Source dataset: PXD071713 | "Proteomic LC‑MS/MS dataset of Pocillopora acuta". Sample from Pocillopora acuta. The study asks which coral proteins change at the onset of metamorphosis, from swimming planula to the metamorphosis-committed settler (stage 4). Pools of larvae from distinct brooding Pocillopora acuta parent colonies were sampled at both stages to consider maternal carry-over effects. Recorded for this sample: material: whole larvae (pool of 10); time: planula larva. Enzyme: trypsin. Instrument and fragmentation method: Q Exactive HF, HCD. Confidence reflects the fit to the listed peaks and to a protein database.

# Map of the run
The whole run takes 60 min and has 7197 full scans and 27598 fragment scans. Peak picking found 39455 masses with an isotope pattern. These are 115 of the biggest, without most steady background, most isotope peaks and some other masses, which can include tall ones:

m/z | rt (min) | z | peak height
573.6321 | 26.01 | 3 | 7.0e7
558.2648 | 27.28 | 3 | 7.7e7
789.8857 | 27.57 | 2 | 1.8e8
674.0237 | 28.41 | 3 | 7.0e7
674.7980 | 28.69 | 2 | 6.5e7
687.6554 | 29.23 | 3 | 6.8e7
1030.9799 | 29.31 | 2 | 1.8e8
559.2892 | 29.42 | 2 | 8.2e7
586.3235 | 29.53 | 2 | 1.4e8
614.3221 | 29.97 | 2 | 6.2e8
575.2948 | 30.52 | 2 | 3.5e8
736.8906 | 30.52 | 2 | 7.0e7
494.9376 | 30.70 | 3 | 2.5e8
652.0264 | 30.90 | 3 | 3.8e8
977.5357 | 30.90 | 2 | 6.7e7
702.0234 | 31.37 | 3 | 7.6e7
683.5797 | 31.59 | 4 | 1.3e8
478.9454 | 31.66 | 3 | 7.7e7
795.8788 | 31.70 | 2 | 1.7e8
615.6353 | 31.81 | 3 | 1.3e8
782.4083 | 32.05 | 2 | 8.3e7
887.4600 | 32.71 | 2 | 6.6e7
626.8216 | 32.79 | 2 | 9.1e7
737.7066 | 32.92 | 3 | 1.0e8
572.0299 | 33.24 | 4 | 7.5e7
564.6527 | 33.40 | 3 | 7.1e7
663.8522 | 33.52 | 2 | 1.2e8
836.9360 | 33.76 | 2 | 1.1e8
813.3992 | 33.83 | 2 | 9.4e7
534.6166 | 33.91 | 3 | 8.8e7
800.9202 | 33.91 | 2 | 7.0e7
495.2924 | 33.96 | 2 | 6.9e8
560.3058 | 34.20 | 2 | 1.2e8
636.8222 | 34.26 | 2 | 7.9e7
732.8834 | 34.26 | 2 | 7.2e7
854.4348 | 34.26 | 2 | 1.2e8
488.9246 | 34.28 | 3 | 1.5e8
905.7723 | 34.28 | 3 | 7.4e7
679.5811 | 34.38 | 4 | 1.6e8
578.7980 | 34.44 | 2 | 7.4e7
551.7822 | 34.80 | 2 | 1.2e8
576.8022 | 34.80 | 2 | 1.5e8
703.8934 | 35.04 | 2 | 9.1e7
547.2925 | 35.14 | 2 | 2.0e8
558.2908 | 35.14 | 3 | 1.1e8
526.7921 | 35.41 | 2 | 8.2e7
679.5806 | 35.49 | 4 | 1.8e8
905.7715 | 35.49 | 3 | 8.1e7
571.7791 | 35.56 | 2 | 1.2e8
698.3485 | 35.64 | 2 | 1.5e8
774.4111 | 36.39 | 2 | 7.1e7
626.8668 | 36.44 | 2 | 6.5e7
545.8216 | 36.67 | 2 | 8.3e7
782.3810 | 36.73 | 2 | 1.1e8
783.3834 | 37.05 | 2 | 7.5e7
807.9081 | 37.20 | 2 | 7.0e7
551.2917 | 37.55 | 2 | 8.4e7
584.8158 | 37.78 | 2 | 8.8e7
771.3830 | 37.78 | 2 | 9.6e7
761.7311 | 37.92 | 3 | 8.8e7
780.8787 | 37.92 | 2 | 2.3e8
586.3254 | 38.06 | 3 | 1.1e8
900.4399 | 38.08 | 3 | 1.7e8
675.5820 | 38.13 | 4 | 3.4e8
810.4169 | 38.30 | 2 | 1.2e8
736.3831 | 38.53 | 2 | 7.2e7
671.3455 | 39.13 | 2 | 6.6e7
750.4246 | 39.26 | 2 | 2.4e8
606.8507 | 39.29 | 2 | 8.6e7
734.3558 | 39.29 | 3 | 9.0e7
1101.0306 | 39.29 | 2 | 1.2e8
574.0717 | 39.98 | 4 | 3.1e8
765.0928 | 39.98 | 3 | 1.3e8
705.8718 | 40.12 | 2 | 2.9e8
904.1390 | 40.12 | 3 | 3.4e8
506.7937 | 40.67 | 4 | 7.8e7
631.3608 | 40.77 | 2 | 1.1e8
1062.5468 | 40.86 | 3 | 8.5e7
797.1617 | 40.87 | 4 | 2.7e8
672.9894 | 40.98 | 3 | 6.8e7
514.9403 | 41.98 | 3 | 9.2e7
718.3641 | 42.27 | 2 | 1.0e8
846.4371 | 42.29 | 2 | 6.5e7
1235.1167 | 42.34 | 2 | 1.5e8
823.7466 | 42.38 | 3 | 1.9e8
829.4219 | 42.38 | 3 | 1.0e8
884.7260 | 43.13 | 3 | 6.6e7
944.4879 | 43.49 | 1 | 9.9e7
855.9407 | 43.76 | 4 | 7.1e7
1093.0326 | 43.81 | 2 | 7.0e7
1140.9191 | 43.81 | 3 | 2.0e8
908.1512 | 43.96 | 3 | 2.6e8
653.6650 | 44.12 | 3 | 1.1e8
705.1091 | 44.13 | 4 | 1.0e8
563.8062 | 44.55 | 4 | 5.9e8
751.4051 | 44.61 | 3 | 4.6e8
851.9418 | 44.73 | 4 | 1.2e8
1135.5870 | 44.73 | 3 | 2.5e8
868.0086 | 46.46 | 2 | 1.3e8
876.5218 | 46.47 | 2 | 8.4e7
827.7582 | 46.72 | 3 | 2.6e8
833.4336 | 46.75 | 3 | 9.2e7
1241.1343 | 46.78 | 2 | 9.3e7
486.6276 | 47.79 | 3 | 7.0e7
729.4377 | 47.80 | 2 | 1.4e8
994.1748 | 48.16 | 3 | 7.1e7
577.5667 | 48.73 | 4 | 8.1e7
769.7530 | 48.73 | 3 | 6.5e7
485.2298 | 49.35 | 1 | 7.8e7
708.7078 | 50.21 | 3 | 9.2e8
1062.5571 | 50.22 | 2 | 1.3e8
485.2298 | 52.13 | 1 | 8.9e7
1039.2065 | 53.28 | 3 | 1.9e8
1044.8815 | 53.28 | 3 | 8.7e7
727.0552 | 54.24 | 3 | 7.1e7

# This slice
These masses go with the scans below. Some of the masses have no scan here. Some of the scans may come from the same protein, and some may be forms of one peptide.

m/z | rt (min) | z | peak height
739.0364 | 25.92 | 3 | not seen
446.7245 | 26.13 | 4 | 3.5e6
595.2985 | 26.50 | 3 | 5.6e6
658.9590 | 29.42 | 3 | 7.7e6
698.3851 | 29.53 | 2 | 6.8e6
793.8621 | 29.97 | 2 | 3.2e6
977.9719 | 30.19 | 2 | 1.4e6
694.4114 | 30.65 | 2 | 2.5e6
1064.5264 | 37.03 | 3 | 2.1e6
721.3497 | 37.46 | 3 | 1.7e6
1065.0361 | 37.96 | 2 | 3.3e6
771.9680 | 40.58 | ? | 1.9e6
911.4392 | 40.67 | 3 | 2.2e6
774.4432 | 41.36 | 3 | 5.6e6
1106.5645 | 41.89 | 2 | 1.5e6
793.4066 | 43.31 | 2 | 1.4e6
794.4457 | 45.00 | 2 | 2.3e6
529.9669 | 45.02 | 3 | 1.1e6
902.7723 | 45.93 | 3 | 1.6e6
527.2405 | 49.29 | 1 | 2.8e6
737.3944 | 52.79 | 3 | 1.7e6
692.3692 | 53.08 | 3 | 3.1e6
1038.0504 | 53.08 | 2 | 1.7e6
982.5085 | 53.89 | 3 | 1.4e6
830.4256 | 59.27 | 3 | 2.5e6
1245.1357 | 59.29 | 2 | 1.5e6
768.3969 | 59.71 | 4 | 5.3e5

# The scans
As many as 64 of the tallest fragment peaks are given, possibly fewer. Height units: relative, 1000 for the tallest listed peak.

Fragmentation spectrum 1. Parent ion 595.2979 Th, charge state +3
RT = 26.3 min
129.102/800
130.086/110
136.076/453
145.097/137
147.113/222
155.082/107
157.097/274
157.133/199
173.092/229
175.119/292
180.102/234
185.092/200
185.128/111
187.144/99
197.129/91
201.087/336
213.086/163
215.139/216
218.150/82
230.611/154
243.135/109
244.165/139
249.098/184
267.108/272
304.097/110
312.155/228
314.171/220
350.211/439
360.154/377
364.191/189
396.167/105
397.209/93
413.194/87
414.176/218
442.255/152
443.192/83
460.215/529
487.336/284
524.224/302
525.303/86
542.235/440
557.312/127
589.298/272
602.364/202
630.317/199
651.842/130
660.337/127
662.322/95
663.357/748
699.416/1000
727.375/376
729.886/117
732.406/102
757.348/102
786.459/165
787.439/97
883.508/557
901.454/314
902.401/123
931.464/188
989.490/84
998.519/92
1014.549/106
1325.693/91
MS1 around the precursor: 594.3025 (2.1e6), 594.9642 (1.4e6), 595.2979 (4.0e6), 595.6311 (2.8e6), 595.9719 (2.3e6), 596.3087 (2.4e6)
Match: EHFQPFDPSPDAIKR (prob. 0.99)
From: Uncharacterized protein (pdam_00004022, A0A3M6TDW3, Pocillopora damicornis)
Peaks accounted for: 175.119 y1, 487.336 y4, 602.364 y5, 699.416 y6, 350.211 y6^2, 786.459 y7, 883.508 y8, 442.255 y8^2, 998.519 y9, 267.108 b2, 414.176 b3, 542.235 b4, 249.098 b2-H2O, 396.167 b3-H2O, 524.224 b4-H2O, 589.298 precursor-H2O^3, 360.154 internal PFD, 397.209 internal PDAI, 413.194 internal HFQ, 525.303 internal PDAIK

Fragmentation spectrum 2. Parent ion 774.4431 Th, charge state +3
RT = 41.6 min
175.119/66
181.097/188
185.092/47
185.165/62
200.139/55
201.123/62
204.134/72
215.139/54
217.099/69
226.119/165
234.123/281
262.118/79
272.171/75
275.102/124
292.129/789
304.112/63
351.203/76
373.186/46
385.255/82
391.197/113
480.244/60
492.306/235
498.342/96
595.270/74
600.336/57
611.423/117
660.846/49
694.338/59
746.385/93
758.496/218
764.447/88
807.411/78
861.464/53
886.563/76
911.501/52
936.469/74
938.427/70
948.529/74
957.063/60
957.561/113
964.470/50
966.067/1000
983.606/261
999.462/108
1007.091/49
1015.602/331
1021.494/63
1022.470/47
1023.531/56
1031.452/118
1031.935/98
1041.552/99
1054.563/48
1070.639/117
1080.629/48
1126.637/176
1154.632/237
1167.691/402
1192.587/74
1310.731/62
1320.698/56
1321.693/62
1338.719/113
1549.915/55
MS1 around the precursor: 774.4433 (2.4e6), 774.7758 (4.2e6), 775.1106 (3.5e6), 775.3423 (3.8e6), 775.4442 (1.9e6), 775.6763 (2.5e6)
Match: YQVPQRPATLPSPQFLILPR (prob. 0.99)
From: C-type lectin domain-containing protein (pdam_00008398, A0A3M6TB19, Pocillopora damicornis)
Peaks accounted for: 175.119 y1, 272.171 y2, 385.255 y3, 498.342 y4, 611.423 y5, 758.496 y6, 886.563 y7, 983.606 y8, 492.306 y8^2, 1070.639 y9, 1167.691 y10, 1549.915 y14, 966.067 y17^2, 1015.602 y18^2, 292.129 b2, 391.197 b3, 1041.552 b9, 1154.632 b10, 1338.719 b12, 957.063 y17-H2O^2, 957.561 y17-NH3^2, 1007.091 y18-NH3^2, 275.102 b2-NH3, 373.186 b3-H2O, 1023.531 b9-H2O, 1320.698 b12-H2O, 1321.693 b12-NH3, 1126.637 a10, 1310.731 a12, 185.092 internal PS, 215.139 internal TL, 226.119 internal PQ

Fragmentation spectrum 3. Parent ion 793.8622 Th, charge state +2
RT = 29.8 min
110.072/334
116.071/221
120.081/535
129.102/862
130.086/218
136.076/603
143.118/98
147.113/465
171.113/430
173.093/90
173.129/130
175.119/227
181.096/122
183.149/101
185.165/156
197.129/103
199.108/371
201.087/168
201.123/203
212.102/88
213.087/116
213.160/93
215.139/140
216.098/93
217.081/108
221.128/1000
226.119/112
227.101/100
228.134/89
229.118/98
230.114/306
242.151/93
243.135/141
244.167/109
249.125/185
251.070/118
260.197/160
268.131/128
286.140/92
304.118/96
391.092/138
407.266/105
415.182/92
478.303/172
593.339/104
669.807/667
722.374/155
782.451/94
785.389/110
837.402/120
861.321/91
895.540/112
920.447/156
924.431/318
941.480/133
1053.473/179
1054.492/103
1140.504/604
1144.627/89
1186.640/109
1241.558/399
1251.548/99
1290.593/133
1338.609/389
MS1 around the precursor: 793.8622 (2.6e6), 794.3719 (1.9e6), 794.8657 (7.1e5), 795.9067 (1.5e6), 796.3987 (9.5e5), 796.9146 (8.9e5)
Match: TFPTSESDEDAFIK (prob. 0.99)
From: Uncharacterized protein (pdam_00004022, A0A3M6TDW3, Pocillopora damicornis)
Peaks accounted for: 147.113 y1, 260.197 y2, 407.266 y3, 478.303 y4, 722.374 y6, 837.402 y7, 924.431 y8, 1053.473 y9, 1140.504 y10, 1241.558 y11, 1338.609 y12, 669.807 y12^2, 249.125 b2, 129.102 y1-H2O, 130.086 y1-NH3, 221.128 a2, 171.113 internal PT-CO, 181.096 internal PT-H2O, 199.108 internal PT, 217.081 internal SE, 268.131 internal PTS-H2O, 286.140 internal PTS, 415.182 internal PTSE, 120.081 F immonium

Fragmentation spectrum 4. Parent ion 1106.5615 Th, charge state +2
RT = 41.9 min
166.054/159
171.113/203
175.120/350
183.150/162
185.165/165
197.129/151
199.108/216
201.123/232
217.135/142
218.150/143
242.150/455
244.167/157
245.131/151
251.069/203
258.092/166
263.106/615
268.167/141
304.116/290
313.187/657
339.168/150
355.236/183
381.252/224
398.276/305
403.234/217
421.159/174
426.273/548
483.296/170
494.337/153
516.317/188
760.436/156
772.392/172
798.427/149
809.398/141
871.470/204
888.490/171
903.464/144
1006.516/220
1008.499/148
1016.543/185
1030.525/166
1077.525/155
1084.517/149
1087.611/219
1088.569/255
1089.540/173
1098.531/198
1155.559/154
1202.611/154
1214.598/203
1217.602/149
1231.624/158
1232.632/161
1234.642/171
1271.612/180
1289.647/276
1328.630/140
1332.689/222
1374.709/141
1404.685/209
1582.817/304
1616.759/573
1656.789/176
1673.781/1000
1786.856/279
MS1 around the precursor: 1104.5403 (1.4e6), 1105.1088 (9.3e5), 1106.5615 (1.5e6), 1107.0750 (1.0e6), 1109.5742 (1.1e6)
Match: LGALALGPDDSDAQQMLLNAAK (prob. 0.90)
From: FERM domain-containing protein (pdam_00014226, A0A3M6UGJ7, Pocillopora damicornis)
Peaks accounted for: 218.150 y2, 403.234 y4, 516.317 y5, 760.436 y7, 888.490 y8, 1016.543 y9, 1087.611 y10, 1202.611 y11, 1289.647 y12, 1404.685 y13, 1616.759 y15, 1673.781 y16, 1786.856 y17, 171.113 b2, 242.150 b3, 355.236 b4, 426.273 b5, 201.123 y2-NH3, 871.470 y8-NH3, 398.276 a5, 268.167 internal LGP, 313.187 internal GALA

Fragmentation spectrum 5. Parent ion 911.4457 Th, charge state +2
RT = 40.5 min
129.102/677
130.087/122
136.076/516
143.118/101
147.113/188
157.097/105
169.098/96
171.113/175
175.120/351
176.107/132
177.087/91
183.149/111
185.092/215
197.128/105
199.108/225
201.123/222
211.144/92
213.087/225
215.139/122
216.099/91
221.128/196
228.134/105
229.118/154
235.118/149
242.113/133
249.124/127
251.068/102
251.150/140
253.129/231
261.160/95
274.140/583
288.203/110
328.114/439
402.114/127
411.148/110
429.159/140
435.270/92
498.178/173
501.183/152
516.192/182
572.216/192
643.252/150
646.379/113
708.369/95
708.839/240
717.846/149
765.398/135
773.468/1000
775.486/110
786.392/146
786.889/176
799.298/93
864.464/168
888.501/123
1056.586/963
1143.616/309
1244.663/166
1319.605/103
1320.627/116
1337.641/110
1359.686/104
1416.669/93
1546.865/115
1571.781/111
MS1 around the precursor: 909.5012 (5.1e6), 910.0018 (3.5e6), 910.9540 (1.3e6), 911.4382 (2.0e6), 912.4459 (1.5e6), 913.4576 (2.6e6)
Match: FTPDDTSPADPIQFLR with an M+2 precursor (prob. 0.99)
From: C-type lectin domain-containing protein (pdam_00008398, A0A3M6TB19, Pocillopora damicornis)
Peaks accounted for: 175.120 y1, 288.203 y2, 435.270 y3, 773.468 y6, 888.501 y7, 1056.586 y9, 1143.616 y10, 1244.663 y11, 1359.686 y12, 1571.781 y14, 786.392 y14^2, 249.124 b2, 221.128 a2, 328.114 internal PDD, 429.159 internal TPDD, 516.192 internal PDDTS, 786.889 y14^2+i

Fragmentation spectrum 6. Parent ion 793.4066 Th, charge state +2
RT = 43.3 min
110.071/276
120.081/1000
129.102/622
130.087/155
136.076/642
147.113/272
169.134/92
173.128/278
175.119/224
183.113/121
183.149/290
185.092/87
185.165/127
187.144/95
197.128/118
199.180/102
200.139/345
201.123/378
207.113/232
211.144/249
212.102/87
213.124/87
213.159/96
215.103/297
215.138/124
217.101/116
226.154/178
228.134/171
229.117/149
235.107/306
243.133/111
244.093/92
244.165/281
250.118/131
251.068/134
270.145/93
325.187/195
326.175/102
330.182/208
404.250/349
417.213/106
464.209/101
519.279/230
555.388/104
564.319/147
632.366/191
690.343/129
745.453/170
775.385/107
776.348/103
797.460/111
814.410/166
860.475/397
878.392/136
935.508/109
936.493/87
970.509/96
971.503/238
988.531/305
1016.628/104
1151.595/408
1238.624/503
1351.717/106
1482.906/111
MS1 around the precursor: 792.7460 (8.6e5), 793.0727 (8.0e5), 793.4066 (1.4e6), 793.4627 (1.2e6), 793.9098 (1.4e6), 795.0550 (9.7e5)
Match: FSLSYQDLLDSGLK (prob. 0.99)
From: FERM domain-containing protein (pdam_00014226, A0A3M6UGJ7, Pocillopora damicornis)
Peaks accounted for: 147.113 y1, 404.250 y4, 519.279 y5, 632.366 y6, 745.453 y7, 860.475 y8, 988.531 y9, 1151.595 y10, 1238.624 y11, 1351.717 y12, 235.107 b2, 129.102 y1-H2O, 130.087 y1-NH3, 970.509 y9-H2O, 971.503 y9-NH3, 217.101 b2-H2O, 330.182 b3-H2O, 417.213 b4-H2O, 207.113 a2, 173.128 internal SL-CO, 183.113 internal SL-H2O, 201.123 internal SL, 229.117 internal DL, 244.093 internal QD, 120.081 F immonium, 136.076 Y immonium

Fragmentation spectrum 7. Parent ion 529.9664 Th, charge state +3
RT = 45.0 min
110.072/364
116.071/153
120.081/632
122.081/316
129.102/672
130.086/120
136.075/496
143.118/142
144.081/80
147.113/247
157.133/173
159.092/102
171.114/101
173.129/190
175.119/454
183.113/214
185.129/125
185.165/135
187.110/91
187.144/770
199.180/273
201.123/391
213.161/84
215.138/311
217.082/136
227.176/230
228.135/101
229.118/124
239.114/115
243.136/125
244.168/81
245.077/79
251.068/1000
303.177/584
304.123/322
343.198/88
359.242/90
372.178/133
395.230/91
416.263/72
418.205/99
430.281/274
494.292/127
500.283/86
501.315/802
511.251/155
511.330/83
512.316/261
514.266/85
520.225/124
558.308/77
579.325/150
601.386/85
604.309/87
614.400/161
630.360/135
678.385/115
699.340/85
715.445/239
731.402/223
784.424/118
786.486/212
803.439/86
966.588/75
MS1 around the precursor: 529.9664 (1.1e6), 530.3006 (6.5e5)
Match: TLQFNPTATIAAALR (prob. 0.99)
From: FERM domain-containing protein (pdam_00014226, A0A3M6UGJ7, Pocillopora damicornis)
Peaks accounted for: 175.119 y1, 359.242 y3, 430.281 y4, 501.315 y5, 614.400 y6, 715.445 y7, 786.486 y8, 215.138 b2, 343.198 b3, 604.309 b5, 966.588 y10-H2O, 678.385 y13-H2O^2, 187.144 a2, 120.081 F immonium

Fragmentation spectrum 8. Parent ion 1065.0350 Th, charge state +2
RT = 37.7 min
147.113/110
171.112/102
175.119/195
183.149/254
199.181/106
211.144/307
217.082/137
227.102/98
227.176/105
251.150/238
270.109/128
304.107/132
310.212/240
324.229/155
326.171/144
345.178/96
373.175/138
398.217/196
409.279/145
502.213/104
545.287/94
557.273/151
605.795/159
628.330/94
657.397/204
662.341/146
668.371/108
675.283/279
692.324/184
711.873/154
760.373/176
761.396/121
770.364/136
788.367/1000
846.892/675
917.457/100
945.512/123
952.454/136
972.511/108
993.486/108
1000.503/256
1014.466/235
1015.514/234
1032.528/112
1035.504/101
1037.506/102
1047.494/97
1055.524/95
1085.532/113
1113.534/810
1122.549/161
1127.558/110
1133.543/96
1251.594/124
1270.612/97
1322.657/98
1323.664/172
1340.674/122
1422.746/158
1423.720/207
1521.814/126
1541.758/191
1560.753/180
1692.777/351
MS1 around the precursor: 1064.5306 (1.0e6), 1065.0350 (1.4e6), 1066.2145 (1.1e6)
Match: LLPLPGDTAESC(cam)GLELGATSK (prob. 0.90)
From: FERM domain-containing protein (pdam_00014226, A0A3M6UGJ7, Pocillopora damicornis)
Peaks accounted for: 147.113 y1, 1122.549 y11, 1251.594 y12, 1692.777 y17, 846.892 y17^2, 227.176 b2, 324.229 b3, 199.181 a2

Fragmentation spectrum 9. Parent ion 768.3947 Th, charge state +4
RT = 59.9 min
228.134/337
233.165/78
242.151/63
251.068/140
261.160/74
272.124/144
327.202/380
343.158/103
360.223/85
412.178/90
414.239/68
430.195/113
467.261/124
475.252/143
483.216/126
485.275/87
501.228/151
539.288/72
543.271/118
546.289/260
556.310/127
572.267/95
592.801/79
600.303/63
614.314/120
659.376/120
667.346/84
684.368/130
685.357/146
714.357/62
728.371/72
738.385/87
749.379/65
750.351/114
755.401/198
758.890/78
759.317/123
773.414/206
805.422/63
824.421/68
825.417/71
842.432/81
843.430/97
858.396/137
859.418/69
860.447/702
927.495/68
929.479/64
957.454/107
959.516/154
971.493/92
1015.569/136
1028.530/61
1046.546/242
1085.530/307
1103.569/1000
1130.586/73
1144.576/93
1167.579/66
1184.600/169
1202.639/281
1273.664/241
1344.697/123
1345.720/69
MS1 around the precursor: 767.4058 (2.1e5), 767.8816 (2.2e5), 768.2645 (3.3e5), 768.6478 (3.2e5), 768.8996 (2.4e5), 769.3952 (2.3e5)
Match: NLVSAAQASQDVLASAAEAAVGSVSNLADNVK (prob. 0.99)
From: FERM domain-containing protein (pdam_00014226, A0A3M6UGJ7, Pocillopora damicornis)
Peaks accounted for: 360.223 y3, 475.252 y4, 546.289 y5, 659.376 y6, 773.414 y7, 860.447 y8, 959.516 y9, 1046.546 y10, 1103.569 y11, 1202.639 y12, 1273.664 y13, 1344.697 y14, 228.134 b2, 327.202 b3, 414.239 b4, 485.275 b5, 556.310 b6, 684.368 b7, 755.401 b8, 842.432 b9, 1085.530 b11, 1184.600 b12, 843.430 y8-NH3, 1028.530 y10-H2O, 728.371 y15-H2O^2, 467.261 b5-H2O, 539.288 b6-NH3, 667.346 b7-NH3, 738.385 b8-NH3, 824.421 b9-H2O, 825.417 b9-NH3, 1167.579 b12-NH3, 242.151 internal AAV, 272.124 internal AAE, 343.158 internal QDV, 430.195 internal SQDV

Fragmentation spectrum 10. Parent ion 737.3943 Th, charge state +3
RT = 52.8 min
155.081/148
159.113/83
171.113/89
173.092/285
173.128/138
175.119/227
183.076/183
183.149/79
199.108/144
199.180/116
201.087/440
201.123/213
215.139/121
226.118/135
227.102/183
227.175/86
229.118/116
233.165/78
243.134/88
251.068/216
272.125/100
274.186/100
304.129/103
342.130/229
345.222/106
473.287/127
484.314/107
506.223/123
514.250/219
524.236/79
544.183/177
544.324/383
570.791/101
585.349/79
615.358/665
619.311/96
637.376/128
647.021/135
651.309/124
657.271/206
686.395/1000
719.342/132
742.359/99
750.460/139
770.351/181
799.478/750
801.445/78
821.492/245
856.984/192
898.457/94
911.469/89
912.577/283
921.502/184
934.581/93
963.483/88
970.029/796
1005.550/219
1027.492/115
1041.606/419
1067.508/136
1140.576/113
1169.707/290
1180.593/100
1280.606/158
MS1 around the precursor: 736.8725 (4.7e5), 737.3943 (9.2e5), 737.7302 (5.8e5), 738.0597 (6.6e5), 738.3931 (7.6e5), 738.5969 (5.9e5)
Match: EAAPEDSDLLKELLAAAQAVR (prob. 0.99)
From: FERM domain-containing protein (pdam_00014226, A0A3M6UGJ7, Pocillopora damicornis)
Peaks accounted for: 175.119 y1, 274.186 y2, 345.222 y3, 473.287 y4, 544.324 y5, 615.358 y6, 686.395 y7, 799.478 y8, 1041.606 y10, 1169.707 y11, 585.349 y11^2, 856.984 y16^2, 921.502 y17^2, 970.029 y18^2, 647.021 y18^3, 1005.550 y19^2, 201.087 b2, 272.125 b3, 183.076 b2-H2O, 1280.606 b12-H2O, 173.092 a2, 171.113 internal AV, 199.108 internal PE-CO, 199.180 internal LL-CO, 201.123 internal DL-CO, 215.139 internal EL-CO, 227.102 internal PE, 227.175 internal LL, 229.118 internal DL, 243.134 internal EL, 342.130 internal PED, 484.314 internal LLKE, 657.271 internal PEDSDL

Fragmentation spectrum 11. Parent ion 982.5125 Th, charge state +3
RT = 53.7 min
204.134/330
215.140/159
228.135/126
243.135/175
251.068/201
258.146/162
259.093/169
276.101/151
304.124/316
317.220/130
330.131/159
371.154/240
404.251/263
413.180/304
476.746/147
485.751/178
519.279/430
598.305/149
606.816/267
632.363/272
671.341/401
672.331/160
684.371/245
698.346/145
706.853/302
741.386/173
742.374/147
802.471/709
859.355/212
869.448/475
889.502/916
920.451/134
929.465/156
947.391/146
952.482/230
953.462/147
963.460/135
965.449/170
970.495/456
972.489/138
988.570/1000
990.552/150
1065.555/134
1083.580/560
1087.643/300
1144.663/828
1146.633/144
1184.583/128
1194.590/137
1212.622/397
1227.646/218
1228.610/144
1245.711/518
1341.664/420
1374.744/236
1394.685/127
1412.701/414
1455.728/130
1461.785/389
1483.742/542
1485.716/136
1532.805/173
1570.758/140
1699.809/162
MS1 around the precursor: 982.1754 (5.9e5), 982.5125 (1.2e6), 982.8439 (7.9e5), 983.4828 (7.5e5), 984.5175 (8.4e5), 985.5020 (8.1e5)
Match: EAVRDLGQTLEEAASETGVVSGLIDSIGK with an M+1 precursor (prob. 0.99)
From: FERM domain-containing protein (pdam_00014226, A0A3M6UGJ7, Pocillopora damicornis)
Peaks accounted for: 204.134 y2, 317.220 y3, 404.251 y4, 519.279 y5, 632.363 y6, 802.471 y8, 889.502 y9, 988.570 y10, 1087.643 y11, 1144.663 y12, 1245.711 y13, 1374.744 y14, 1461.785 y15, 1532.805 y16, 684.371 b6, 741.386 b7, 869.448 b8, 970.495 b9, 485.751 b9^2, 1083.580 b10, 1212.622 b11, 606.816 b11^2, 1341.664 b12, 671.341 b12^2, 1412.701 b13, 706.853 b13^2, 1483.742 b14, 742.374 b14^2, 1570.758 b15, 1699.809 b16, 952.482 b9-H2O, 953.462 b9-NH3, 476.746 b9-H2O^2, 1065.555 b10-H2O, 598.305 b11-NH3^2, 1394.685 b13-H2O, 698.346 b13-NH3^2, 920.451 b18-H2O^2, 215.140 internal TL, 243.135 internal LE, 258.146 internal TGV, 259.093 internal EE, 330.131 internal EEA

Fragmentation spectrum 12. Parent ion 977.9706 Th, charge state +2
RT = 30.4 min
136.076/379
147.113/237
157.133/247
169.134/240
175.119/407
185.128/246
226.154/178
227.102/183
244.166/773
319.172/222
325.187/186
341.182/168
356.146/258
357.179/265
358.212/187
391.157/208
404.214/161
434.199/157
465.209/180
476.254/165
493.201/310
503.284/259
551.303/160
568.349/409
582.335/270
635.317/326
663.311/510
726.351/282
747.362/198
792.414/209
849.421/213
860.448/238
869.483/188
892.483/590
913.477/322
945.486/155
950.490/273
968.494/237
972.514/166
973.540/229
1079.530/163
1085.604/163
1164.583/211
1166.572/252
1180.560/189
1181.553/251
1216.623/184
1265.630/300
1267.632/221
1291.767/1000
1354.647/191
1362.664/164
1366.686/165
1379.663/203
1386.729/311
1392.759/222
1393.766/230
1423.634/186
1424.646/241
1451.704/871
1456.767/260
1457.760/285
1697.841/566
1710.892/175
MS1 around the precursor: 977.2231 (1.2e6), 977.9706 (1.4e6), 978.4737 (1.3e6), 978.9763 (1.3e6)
Match: AIGDFPSTSEGYQVVQEK (prob. 0.99)
From: FERM domain-containing protein (pdam_00014226, A0A3M6UGJ7, Pocillopora damicornis)
Peaks accounted for: 147.113 y1, 404.214 y3, 503.284 y4, 950.490 y8, 1079.530 y9, 1166.572 y10, 1267.632 y11, 1354.647 y12, 1451.704 y13, 726.351 y13^2, 185.128 b2, 357.179 b4, 157.133 a2, 136.076 Y immonium

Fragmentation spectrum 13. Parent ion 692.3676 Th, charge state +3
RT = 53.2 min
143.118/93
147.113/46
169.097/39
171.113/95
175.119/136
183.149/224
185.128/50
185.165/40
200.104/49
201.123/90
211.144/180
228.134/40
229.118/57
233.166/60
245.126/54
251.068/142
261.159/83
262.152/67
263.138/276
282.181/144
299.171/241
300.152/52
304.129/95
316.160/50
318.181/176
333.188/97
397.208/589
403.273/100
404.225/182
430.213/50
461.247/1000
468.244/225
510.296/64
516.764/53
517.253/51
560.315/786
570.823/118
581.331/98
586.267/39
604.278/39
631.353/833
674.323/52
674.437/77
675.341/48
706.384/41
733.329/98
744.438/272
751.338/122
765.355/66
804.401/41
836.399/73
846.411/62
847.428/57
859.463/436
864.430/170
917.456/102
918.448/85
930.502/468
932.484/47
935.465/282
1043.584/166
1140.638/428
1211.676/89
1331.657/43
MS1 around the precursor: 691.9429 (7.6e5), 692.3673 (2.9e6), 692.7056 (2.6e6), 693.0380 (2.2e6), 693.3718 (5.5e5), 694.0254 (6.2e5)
Match: VAQMSSFIAPLADLAVGAASR (prob. 0.99)
From: FERM domain-containing protein (pdam_00014226, A0A3M6UGJ7, Pocillopora damicornis)
Peaks accounted for: 175.119 y1, 262.152 y2, 333.188 y3, 404.225 y4, 461.247 y5, 560.315 y6, 631.353 y7, 744.438 y8, 859.463 y9, 930.502 y10, 1043.584 y11, 1140.638 y12, 570.823 y12^2, 1211.676 y13, 171.113 b2, 299.171 b3, 430.213 b4, 604.278 b6, 751.338 b7, 864.430 b8, 935.465 b9, 1331.657 b13, 245.126 y2-NH3, 316.160 y3-NH3, 586.267 b6-H2O, 733.329 b7-H2O, 846.411 b8-H2O, 917.456 b9-H2O, 918.448 b9-NH3, 143.118 a2, 169.097 internal AP, 183.149 internal PL-CO, 185.128 internal IA, 200.104 internal AQ, 201.123 internal DL-CO, 211.144 internal PL, 228.134 internal AVG, 229.118 internal DL, 233.166 internal FI-CO, 261.159 internal FI, 282.181 internal IAP, 397.208 internal PLAD, 510.296 internal PLADL, 581.331 internal PLADLA

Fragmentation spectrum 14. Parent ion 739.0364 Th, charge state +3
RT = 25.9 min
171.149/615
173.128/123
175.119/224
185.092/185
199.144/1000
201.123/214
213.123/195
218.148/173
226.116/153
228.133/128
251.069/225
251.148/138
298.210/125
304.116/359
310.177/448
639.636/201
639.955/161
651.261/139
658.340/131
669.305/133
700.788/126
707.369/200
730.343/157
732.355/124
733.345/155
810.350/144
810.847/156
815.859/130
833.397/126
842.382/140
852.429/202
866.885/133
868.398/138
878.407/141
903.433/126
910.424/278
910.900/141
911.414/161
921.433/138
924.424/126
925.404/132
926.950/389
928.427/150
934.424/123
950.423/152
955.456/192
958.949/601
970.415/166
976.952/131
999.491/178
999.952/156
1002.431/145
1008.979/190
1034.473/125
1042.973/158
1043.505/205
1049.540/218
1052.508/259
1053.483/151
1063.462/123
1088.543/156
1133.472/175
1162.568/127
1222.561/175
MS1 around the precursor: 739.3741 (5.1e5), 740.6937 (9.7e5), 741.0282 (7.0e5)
Match: VVVPSISSHM(ox)C(cam)QEQVVEAAK with an M+1 precursor (prob. 0.25)
From: FERM domain-containing protein (pdam_00014226, A0A3M6UGJ7, Pocillopora damicornis), if the peptide is right
Peaks accounted for: 218.148 y2, 810.350 y14^2, 910.424 y16^2, 958.949 y17^2, 199.144 b2, 298.210 b3, 201.123 y2-NH3, 950.423 y17-NH3^2, 999.491 y18-H2O^2, 999.952 y18-NH3^2, 171.149 a2, 810.847 y14^2+i

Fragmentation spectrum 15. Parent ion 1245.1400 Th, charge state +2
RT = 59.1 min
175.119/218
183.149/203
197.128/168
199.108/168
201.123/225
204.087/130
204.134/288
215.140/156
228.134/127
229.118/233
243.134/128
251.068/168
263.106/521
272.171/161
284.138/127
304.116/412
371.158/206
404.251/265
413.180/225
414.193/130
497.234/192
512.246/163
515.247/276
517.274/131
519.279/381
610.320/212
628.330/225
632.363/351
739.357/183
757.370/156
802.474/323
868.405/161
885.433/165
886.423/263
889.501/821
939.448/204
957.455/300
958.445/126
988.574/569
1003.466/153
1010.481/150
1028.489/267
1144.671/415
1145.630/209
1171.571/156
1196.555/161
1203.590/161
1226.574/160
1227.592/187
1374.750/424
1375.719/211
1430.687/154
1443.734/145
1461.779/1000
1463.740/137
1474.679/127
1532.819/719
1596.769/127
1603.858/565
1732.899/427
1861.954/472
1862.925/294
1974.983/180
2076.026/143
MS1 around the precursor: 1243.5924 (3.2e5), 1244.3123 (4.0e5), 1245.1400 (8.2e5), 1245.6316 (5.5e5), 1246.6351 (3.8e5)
Match: DLGQTLEEAASETGVVSGLIDSIGK (prob. 0.99)
From: FERM domain-containing protein (pdam_00014226, A0A3M6UGJ7, Pocillopora damicornis)
Peaks accounted for: 204.134 y2, 404.251 y4, 519.279 y5, 632.363 y6, 802.474 y8, 889.501 y9, 988.574 y10, 1144.671 y12, 1374.750 y14, 1461.779 y15, 1532.819 y16, 1603.858 y17, 1732.899 y18, 1861.954 y19, 229.118 b2, 515.247 b5, 628.330 b6, 757.370 b7, 886.423 b8, 957.455 b9, 1028.489 b10, 497.234 b5-H2O, 610.320 b6-H2O, 739.357 b7-H2O, 868.405 b8-H2O, 939.448 b9-H2O, 1010.481 b10-H2O, 201.123 a2, 197.128 internal TL-H2O, 215.140 internal TL, 243.134 internal LE

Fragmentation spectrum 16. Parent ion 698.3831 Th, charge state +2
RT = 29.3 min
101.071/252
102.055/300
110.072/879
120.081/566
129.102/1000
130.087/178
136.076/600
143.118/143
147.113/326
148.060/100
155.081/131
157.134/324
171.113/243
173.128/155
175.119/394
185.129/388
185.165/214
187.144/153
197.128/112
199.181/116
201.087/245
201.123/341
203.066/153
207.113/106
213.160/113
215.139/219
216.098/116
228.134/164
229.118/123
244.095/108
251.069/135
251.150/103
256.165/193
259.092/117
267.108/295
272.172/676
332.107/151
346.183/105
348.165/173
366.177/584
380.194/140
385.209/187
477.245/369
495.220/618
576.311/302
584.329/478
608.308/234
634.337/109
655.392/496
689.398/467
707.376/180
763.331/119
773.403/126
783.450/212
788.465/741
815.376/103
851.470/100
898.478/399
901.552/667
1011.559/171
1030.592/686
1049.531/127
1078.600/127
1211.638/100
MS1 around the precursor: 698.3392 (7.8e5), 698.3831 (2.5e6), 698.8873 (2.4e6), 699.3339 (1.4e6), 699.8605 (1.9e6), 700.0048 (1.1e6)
Match: ALAEIDQPLVNGR (prob. 0.98)
From: FERM domain-containing protein (pdam_00014226, A0A3M6UGJ7, Pocillopora damicornis)
Peaks accounted for: 175.119 y1, 346.183 y3, 655.392 y6, 783.450 y7, 898.478 y8, 1011.559 y9, 1211.638 y11, 185.129 b2, 256.165 b3, 385.209 b4, 157.134 a2, 101.071 Q immonium, 102.055 E immonium
Likely co-fragmented peptide: DIHEIVLVGGSTR, 2+, precursor 698.38. Ions: 229.118 b2, 366.177 b3, 477.245 y5, 495.220 b4, 576.311 y6, 608.308 b5, 689.398 y7, 707.376 b6, 788.465 y8, 901.552 y9, 1030.592 y10

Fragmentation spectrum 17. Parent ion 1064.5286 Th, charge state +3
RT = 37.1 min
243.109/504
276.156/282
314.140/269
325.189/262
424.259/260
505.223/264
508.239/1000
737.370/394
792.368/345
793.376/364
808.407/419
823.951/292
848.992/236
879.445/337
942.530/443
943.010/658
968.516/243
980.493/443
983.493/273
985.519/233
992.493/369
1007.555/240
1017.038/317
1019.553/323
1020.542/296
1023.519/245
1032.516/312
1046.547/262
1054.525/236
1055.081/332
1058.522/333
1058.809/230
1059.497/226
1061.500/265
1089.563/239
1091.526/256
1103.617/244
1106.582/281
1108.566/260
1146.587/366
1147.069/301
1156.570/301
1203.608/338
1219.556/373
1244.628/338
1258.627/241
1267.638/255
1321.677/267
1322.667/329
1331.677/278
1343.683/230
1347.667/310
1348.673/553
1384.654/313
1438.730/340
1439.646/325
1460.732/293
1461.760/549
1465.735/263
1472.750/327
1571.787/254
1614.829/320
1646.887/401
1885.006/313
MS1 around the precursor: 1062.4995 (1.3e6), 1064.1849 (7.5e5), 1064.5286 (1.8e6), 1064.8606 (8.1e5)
Match: NQASQQQLN(deam)DQC(cam)KPVEEHINQLVEALR with an M+1 precursor (prob. 0.80); or DIKEKLNYVALDFEQEM(ox)QTAASSSSLEK with an M+1 precursor (prob. 0.05)
From: FERM domain-containing protein (pdam_00014226, A0A3M6UGJ7, Pocillopora damicornis), if the peptide is right
Peaks accounted for under the best match: 942.530 y8, 1646.887 y14, 823.951 y14^2, 1089.563 y18^2, 1147.069 y19^2, 1203.608 y20^2, 1267.638 y21^2, 1331.677 y22^2, 983.493 y25^3, 243.109 b2, 1023.519 y17-NH3^2, 1258.627 y21-H2O^2, 1322.667 y22-H2O^2, 1465.735 y25-H2O^2, 1058.522 precursor-NH3^3

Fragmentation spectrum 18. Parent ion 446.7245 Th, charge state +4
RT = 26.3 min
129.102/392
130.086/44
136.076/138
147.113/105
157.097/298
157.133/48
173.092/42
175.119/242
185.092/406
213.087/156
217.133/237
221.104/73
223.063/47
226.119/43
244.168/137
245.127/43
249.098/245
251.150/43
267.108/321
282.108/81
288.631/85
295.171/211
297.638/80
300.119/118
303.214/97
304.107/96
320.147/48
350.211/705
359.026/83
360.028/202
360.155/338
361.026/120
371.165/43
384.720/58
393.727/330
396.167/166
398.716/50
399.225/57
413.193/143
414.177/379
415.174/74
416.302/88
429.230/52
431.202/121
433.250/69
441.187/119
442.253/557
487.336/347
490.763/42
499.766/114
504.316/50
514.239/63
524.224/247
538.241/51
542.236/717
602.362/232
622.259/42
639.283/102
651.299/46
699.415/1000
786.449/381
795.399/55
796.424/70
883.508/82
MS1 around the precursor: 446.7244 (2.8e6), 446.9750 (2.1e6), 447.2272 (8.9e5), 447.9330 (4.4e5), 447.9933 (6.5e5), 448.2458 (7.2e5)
Same neutral mass as scan 1, in a different charge state and at about the same time. Recurring here: scan 1's b4, y1, y4, y5, y6, y6^2, y7 and y8^2.
Match: EHFQPFDPSPDAIKR (prob. 0.99)
From: Uncharacterized protein (pdam_00004022, A0A3M6TDW3, Pocillopora damicornis)
Peaks accounted for: 175.119 y1, 303.214 y2, 416.302 y3, 487.336 y4, 602.362 y5, 699.415 y6, 350.211 y6^2, 786.449 y7, 393.727 y7^2, 442.253 y8^2, 295.171 y8^3, 499.766 y9^2, 267.108 b2, 414.177 b3, 542.236 b4, 639.283 b5, 320.147 b5^2, 384.720 y7-H2O^2, 433.250 y8-H2O^2, 490.763 y9-H2O^2, 249.098 b2-H2O, 396.167 b3-H2O, 524.224 b4-H2O, 622.259 b5-NH3, 514.239 a4, 157.097 internal PS-CO, 185.092 internal PS, 213.087 internal DP, 217.133 internal PF-CO, 226.119 internal QP, 245.127 internal PF, 282.108 internal DPS-H2O, 300.119 internal DPS, 360.155 internal PFD, 413.193 internal HFQ

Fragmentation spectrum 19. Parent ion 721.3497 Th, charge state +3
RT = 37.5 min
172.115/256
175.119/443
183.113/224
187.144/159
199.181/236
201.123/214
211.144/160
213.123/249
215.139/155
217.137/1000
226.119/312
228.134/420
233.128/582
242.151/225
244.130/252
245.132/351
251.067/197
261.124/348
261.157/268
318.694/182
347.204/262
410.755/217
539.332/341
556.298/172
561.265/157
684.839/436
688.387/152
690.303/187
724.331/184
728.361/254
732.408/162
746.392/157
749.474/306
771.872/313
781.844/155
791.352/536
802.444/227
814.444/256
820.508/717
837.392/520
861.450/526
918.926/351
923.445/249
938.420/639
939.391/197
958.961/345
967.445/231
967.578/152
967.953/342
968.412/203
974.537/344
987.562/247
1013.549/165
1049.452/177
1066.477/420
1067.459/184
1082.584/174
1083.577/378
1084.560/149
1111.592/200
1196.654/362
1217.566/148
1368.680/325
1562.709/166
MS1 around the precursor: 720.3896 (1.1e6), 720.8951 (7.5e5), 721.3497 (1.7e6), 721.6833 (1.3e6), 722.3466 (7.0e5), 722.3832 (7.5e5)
Match: INPYMSSPC(cam)HIEMILAER with an M+1 precursor (prob. 0.90)
From: Large ribosomal subunit protein uL22 (pdam_00000771, A0A3M6TVF2, Pocillopora damicornis)
Peaks accounted for: 175.119 y1, 732.408 y6, 861.450 y7, 974.537 y8, 1111.592 y9, 556.298 y9^2, 1368.680 y11, 684.839 y11^2, 728.361 y12^2, 771.872 y13^2, 918.926 y15^2, 967.445 y16^2, 228.134 b2, 967.953 y16^2+i

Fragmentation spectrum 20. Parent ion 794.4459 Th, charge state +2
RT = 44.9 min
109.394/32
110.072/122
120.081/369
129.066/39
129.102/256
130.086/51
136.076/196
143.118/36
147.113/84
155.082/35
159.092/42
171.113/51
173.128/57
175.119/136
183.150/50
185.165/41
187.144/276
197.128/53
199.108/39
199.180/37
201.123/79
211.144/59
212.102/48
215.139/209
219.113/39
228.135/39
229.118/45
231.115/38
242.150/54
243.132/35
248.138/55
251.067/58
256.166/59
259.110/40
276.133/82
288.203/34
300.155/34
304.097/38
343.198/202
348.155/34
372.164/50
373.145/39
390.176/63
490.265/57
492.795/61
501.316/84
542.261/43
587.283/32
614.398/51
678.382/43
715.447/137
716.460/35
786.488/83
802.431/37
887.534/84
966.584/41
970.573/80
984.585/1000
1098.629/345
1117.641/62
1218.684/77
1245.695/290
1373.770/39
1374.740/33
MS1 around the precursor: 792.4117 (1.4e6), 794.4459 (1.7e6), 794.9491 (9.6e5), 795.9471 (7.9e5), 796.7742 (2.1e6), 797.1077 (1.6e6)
Same neutral mass as scan 7, at another charge and at about the same time. Recurring here: that scan's b2, b3, y1, y5, y6, y7 and y8.
Match: TLQFNPTATIAAALR (prob. 0.99)
From: FERM domain-containing protein (pdam_00014226, A0A3M6UGJ7, Pocillopora damicornis)
Peaks accounted for: 175.119 y1, 288.203 y2, 501.316 y5, 614.398 y6, 715.447 y7, 786.488 y8, 887.534 y9, 984.585 y10, 492.795 y10^2, 1098.629 y11, 1245.695 y12, 215.139 b2, 343.198 b3, 490.265 b4, 678.382 y13-H2O^2, 197.128 b2-H2O, 587.283 b5-NH3, 187.144 a2, 171.113 internal PT-CO, 199.108 internal PT, 212.102 internal NP, 242.150 internal LQ, 248.138 internal QF-CO, 256.166 internal IAA, 276.133 internal QF, 390.176 internal QFN, 120.081 F immonium

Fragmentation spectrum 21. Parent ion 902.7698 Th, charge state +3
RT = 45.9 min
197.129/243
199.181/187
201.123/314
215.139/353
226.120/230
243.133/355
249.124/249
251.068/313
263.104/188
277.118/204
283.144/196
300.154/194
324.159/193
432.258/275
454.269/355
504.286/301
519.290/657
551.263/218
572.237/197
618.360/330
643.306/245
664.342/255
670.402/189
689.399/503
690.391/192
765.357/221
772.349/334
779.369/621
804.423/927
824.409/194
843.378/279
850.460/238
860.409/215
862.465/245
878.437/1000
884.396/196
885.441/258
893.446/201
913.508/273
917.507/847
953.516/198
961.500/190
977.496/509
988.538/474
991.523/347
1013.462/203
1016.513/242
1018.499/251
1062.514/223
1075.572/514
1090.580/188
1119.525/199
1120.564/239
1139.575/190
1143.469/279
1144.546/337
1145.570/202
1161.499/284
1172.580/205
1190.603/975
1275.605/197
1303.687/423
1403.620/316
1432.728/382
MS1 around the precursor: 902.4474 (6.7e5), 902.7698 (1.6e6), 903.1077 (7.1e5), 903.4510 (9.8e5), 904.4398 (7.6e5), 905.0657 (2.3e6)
Match: DAADKAAEAC(cam)GTLEIDSALDAVSSLGR (prob. 0.99)
From: FERM domain-containing protein (pdam_00014226, A0A3M6UGJ7, Pocillopora damicornis)
Peaks accounted for: 432.258 y4, 519.290 y5, 618.360 y6, 689.399 y7, 804.423 y8, 917.507 y9, 988.538 y10, 1075.572 y11, 1190.603 y12, 1303.687 y13, 1432.728 y14, 643.306 b7, 772.349 b8, 843.378 b9, 1161.499 b12, 1403.620 b14, 1172.580 y12-H2O, 1143.469 b12-H2O, 572.237 b12-H2O^2, 197.129 internal TL-H2O, 201.123 internal SL, 215.139 internal TL, 243.133 internal LE, 300.154 internal ALD

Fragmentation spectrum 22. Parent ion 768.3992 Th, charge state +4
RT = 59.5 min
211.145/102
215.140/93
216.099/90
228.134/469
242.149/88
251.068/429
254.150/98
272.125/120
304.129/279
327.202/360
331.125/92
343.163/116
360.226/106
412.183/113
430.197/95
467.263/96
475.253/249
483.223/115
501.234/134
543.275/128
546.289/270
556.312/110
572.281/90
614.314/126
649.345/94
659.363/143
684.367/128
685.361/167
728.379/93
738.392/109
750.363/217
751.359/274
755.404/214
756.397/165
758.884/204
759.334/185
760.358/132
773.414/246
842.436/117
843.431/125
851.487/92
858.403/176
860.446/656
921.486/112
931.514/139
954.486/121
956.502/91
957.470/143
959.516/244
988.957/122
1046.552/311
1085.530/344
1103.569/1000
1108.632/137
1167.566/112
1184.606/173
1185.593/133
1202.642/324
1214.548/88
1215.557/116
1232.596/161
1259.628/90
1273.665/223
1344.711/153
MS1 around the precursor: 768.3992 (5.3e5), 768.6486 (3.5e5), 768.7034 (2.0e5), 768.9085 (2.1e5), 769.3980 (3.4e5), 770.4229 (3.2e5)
Same precursor as scan 9 and at about the same time. Recurring here: scan 9's y7, y8, y9, y10, y11, y12, y13 and y14.
Match: NLVSAAQASQDVLASAAEAAVGSVSNLADNVK (prob. 0.99)
From: FERM domain-containing protein (pdam_00014226, A0A3M6UGJ7, Pocillopora damicornis)
Peaks accounted for: 360.226 y3, 475.253 y4, 546.289 y5, 659.363 y6, 773.414 y7, 860.446 y8, 959.516 y9, 1046.552 y10, 1103.569 y11, 1202.642 y12, 1273.665 y13, 1344.711 y14, 228.134 b2, 327.202 b3, 556.312 b6, 684.367 b7, 755.404 b8, 842.436 b9, 1085.530 b11, 1184.606 b12, 756.397 y7-NH3, 843.431 y8-NH3, 543.275 y11-H2O^2, 1185.593 y12-NH3, 728.379 y15-H2O^2, 467.263 b5-H2O, 1167.566 b12-NH3, 216.099 internal SQ, 242.149 internal AAV, 272.125 internal AAE, 331.125 internal SQD, 343.163 internal QDV

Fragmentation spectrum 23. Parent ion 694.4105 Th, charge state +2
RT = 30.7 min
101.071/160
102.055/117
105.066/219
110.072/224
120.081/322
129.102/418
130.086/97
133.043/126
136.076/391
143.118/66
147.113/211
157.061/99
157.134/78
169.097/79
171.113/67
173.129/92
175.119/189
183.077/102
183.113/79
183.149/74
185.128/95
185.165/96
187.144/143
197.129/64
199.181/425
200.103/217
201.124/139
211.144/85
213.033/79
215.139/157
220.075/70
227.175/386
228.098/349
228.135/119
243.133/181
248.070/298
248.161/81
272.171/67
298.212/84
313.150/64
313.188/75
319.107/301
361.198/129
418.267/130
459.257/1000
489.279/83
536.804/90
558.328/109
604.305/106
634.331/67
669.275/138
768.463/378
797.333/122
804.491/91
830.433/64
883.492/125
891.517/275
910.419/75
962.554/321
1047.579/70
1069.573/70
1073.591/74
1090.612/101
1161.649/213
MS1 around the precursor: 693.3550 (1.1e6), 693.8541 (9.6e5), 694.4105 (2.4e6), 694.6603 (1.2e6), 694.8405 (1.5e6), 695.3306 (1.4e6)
Match: ILAQASSSLVTGIK (prob. 0.99)
From: FERM domain-containing protein (pdam_00014226, A0A3M6UGJ7, Pocillopora damicornis)
Peaks accounted for: 147.113 y1, 418.267 y4, 804.491 y8, 891.517 y9, 962.554 y10, 1090.612 y11, 1161.649 y12, 227.175 b2, 298.212 b3, 129.102 y1-H2O, 130.086 y1-NH3, 1073.591 y11-NH3, 536.804 y11-H2O^2, 199.181 a2, 313.188 internal LAQ, 101.071 Q immonium

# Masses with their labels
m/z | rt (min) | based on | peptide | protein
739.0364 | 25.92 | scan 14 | VVVPSISSHM(ox)C(cam)QEQVVEAAK with an M+1 precursor (only a guess) | FERM domain-containing protein (A0A3M6UGJ7), if the peptide is right
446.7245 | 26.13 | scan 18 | EHFQPFDPSPDAIKR | Uncharacterized protein (A0A3M6TDW3)
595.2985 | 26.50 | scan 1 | EHFQPFDPSPDAIKR | Uncharacterized protein (A0A3M6TDW3)
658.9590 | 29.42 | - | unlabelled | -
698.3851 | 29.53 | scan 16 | ALAEIDQPLVNGR | FERM domain-containing protein (A0A3M6UGJ7)
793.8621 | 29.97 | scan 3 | TFPTSESDEDAFIK | Uncharacterized protein (A0A3M6TDW3)
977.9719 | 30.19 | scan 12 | AIGDFPSTSEGYQVVQEK | FERM domain-containing protein (A0A3M6UGJ7)
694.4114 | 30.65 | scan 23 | ILAQASSSLVTGIK | FERM domain-containing protein (A0A3M6UGJ7)
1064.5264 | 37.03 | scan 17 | NQASQQQLN(deam)DQC(cam)KPVEEHINQLVEALR with an M+1 precursor (uncertain) | FERM domain-containing protein (A0A3M6UGJ7), if the peptide is right
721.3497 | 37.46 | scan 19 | INPYMSSPC(cam)HIEMILAER with an M+1 precursor | Large ribosomal subunit protein uL22 (A0A3M6TVF2)
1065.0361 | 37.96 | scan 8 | LLPLPGDTAESC(cam)GLELGATSK | FERM domain-containing protein (A0A3M6UGJ7)
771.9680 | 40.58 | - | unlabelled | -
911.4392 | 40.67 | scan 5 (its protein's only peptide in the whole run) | FTPDDTSPADPIQFLR with an M+2 precursor | C-type lectin domain-containing protein (A0A3M6TB19) (rests on one peptide)
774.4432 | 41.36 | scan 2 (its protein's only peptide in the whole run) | YQVPQRPATLPSPQFLILPR | C-type lectin domain-containing protein (A0A3M6TB19) (rests on one peptide)
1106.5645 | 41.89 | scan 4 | LGALALGPDDSDAQQMLLNAAK | FERM domain-containing protein (A0A3M6UGJ7)
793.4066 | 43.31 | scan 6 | FSLSYQDLLDSGLK | FERM domain-containing protein (A0A3M6UGJ7)
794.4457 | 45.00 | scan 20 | TLQFNPTATIAAALR | FERM domain-containing protein (A0A3M6UGJ7)
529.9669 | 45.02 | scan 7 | TLQFNPTATIAAALR | FERM domain-containing protein (A0A3M6UGJ7)
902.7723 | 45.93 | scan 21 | DAADKAAEAC(cam)GTLEIDSALDAVSSLGR | FERM domain-containing protein (A0A3M6UGJ7)
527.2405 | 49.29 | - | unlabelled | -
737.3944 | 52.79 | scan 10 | EAAPEDSDLLKELLAAAQAVR | FERM domain-containing protein (A0A3M6UGJ7)
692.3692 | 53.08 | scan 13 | VAQMSSFIAPLADLAVGAASR | FERM domain-containing protein (A0A3M6UGJ7)
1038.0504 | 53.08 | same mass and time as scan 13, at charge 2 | VAQMSSFIAPLADLAVGAASR | FERM domain-containing protein (A0A3M6UGJ7)
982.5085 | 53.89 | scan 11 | EAVRDLGQTLEEAASETGVVSGLIDSIGK with an M+1 precursor | FERM domain-containing protein (A0A3M6UGJ7)
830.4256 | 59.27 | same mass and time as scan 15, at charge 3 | DLGQTLEEAASETGVVSGLIDSIGK | FERM domain-containing protein (A0A3M6UGJ7)
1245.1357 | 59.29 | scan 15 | DLGQTLEEAASETGVVSGLIDSIGK | FERM domain-containing protein (A0A3M6UGJ7)
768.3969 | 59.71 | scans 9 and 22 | NLVSAAQASQDVLASAAEAAVGSVSNLADNVK | FERM domain-containing protein (A0A3M6UGJ7)

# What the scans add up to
- Scans 1, 3 and 18: 2 peptides of Uncharacterized protein (pdam_00004022, A0A3M6TDW3, Pocillopora damicornis). These scans cover residues 749-763 and 966-979 of its 1279 residues.
- Scans 2 and 5: 2 peptides of C-type lectin domain-containing protein (pdam_00008398, A0A3M6TB19, Pocillopora damicornis). These scans cover residues 385-400 and 588-607 of its 887 residues.
- Scans 4, 6, 7, 8, 9, 10, 11, 12, 13, 15, 16, 20, 21, 22 and 23: 13 peptides of FERM domain-containing protein (pdam_00014226, A0A3M6UGJ7, Pocillopora damicornis). These scans cover residues 17-31, 769-789, 842-855, 1049-1075, 1089-1109, 1237-1254, 1287-1300, 1710-1730, 1783-1824 and 2018-2071 of its 2520 residues. Scans 14 and 17 may belong here too.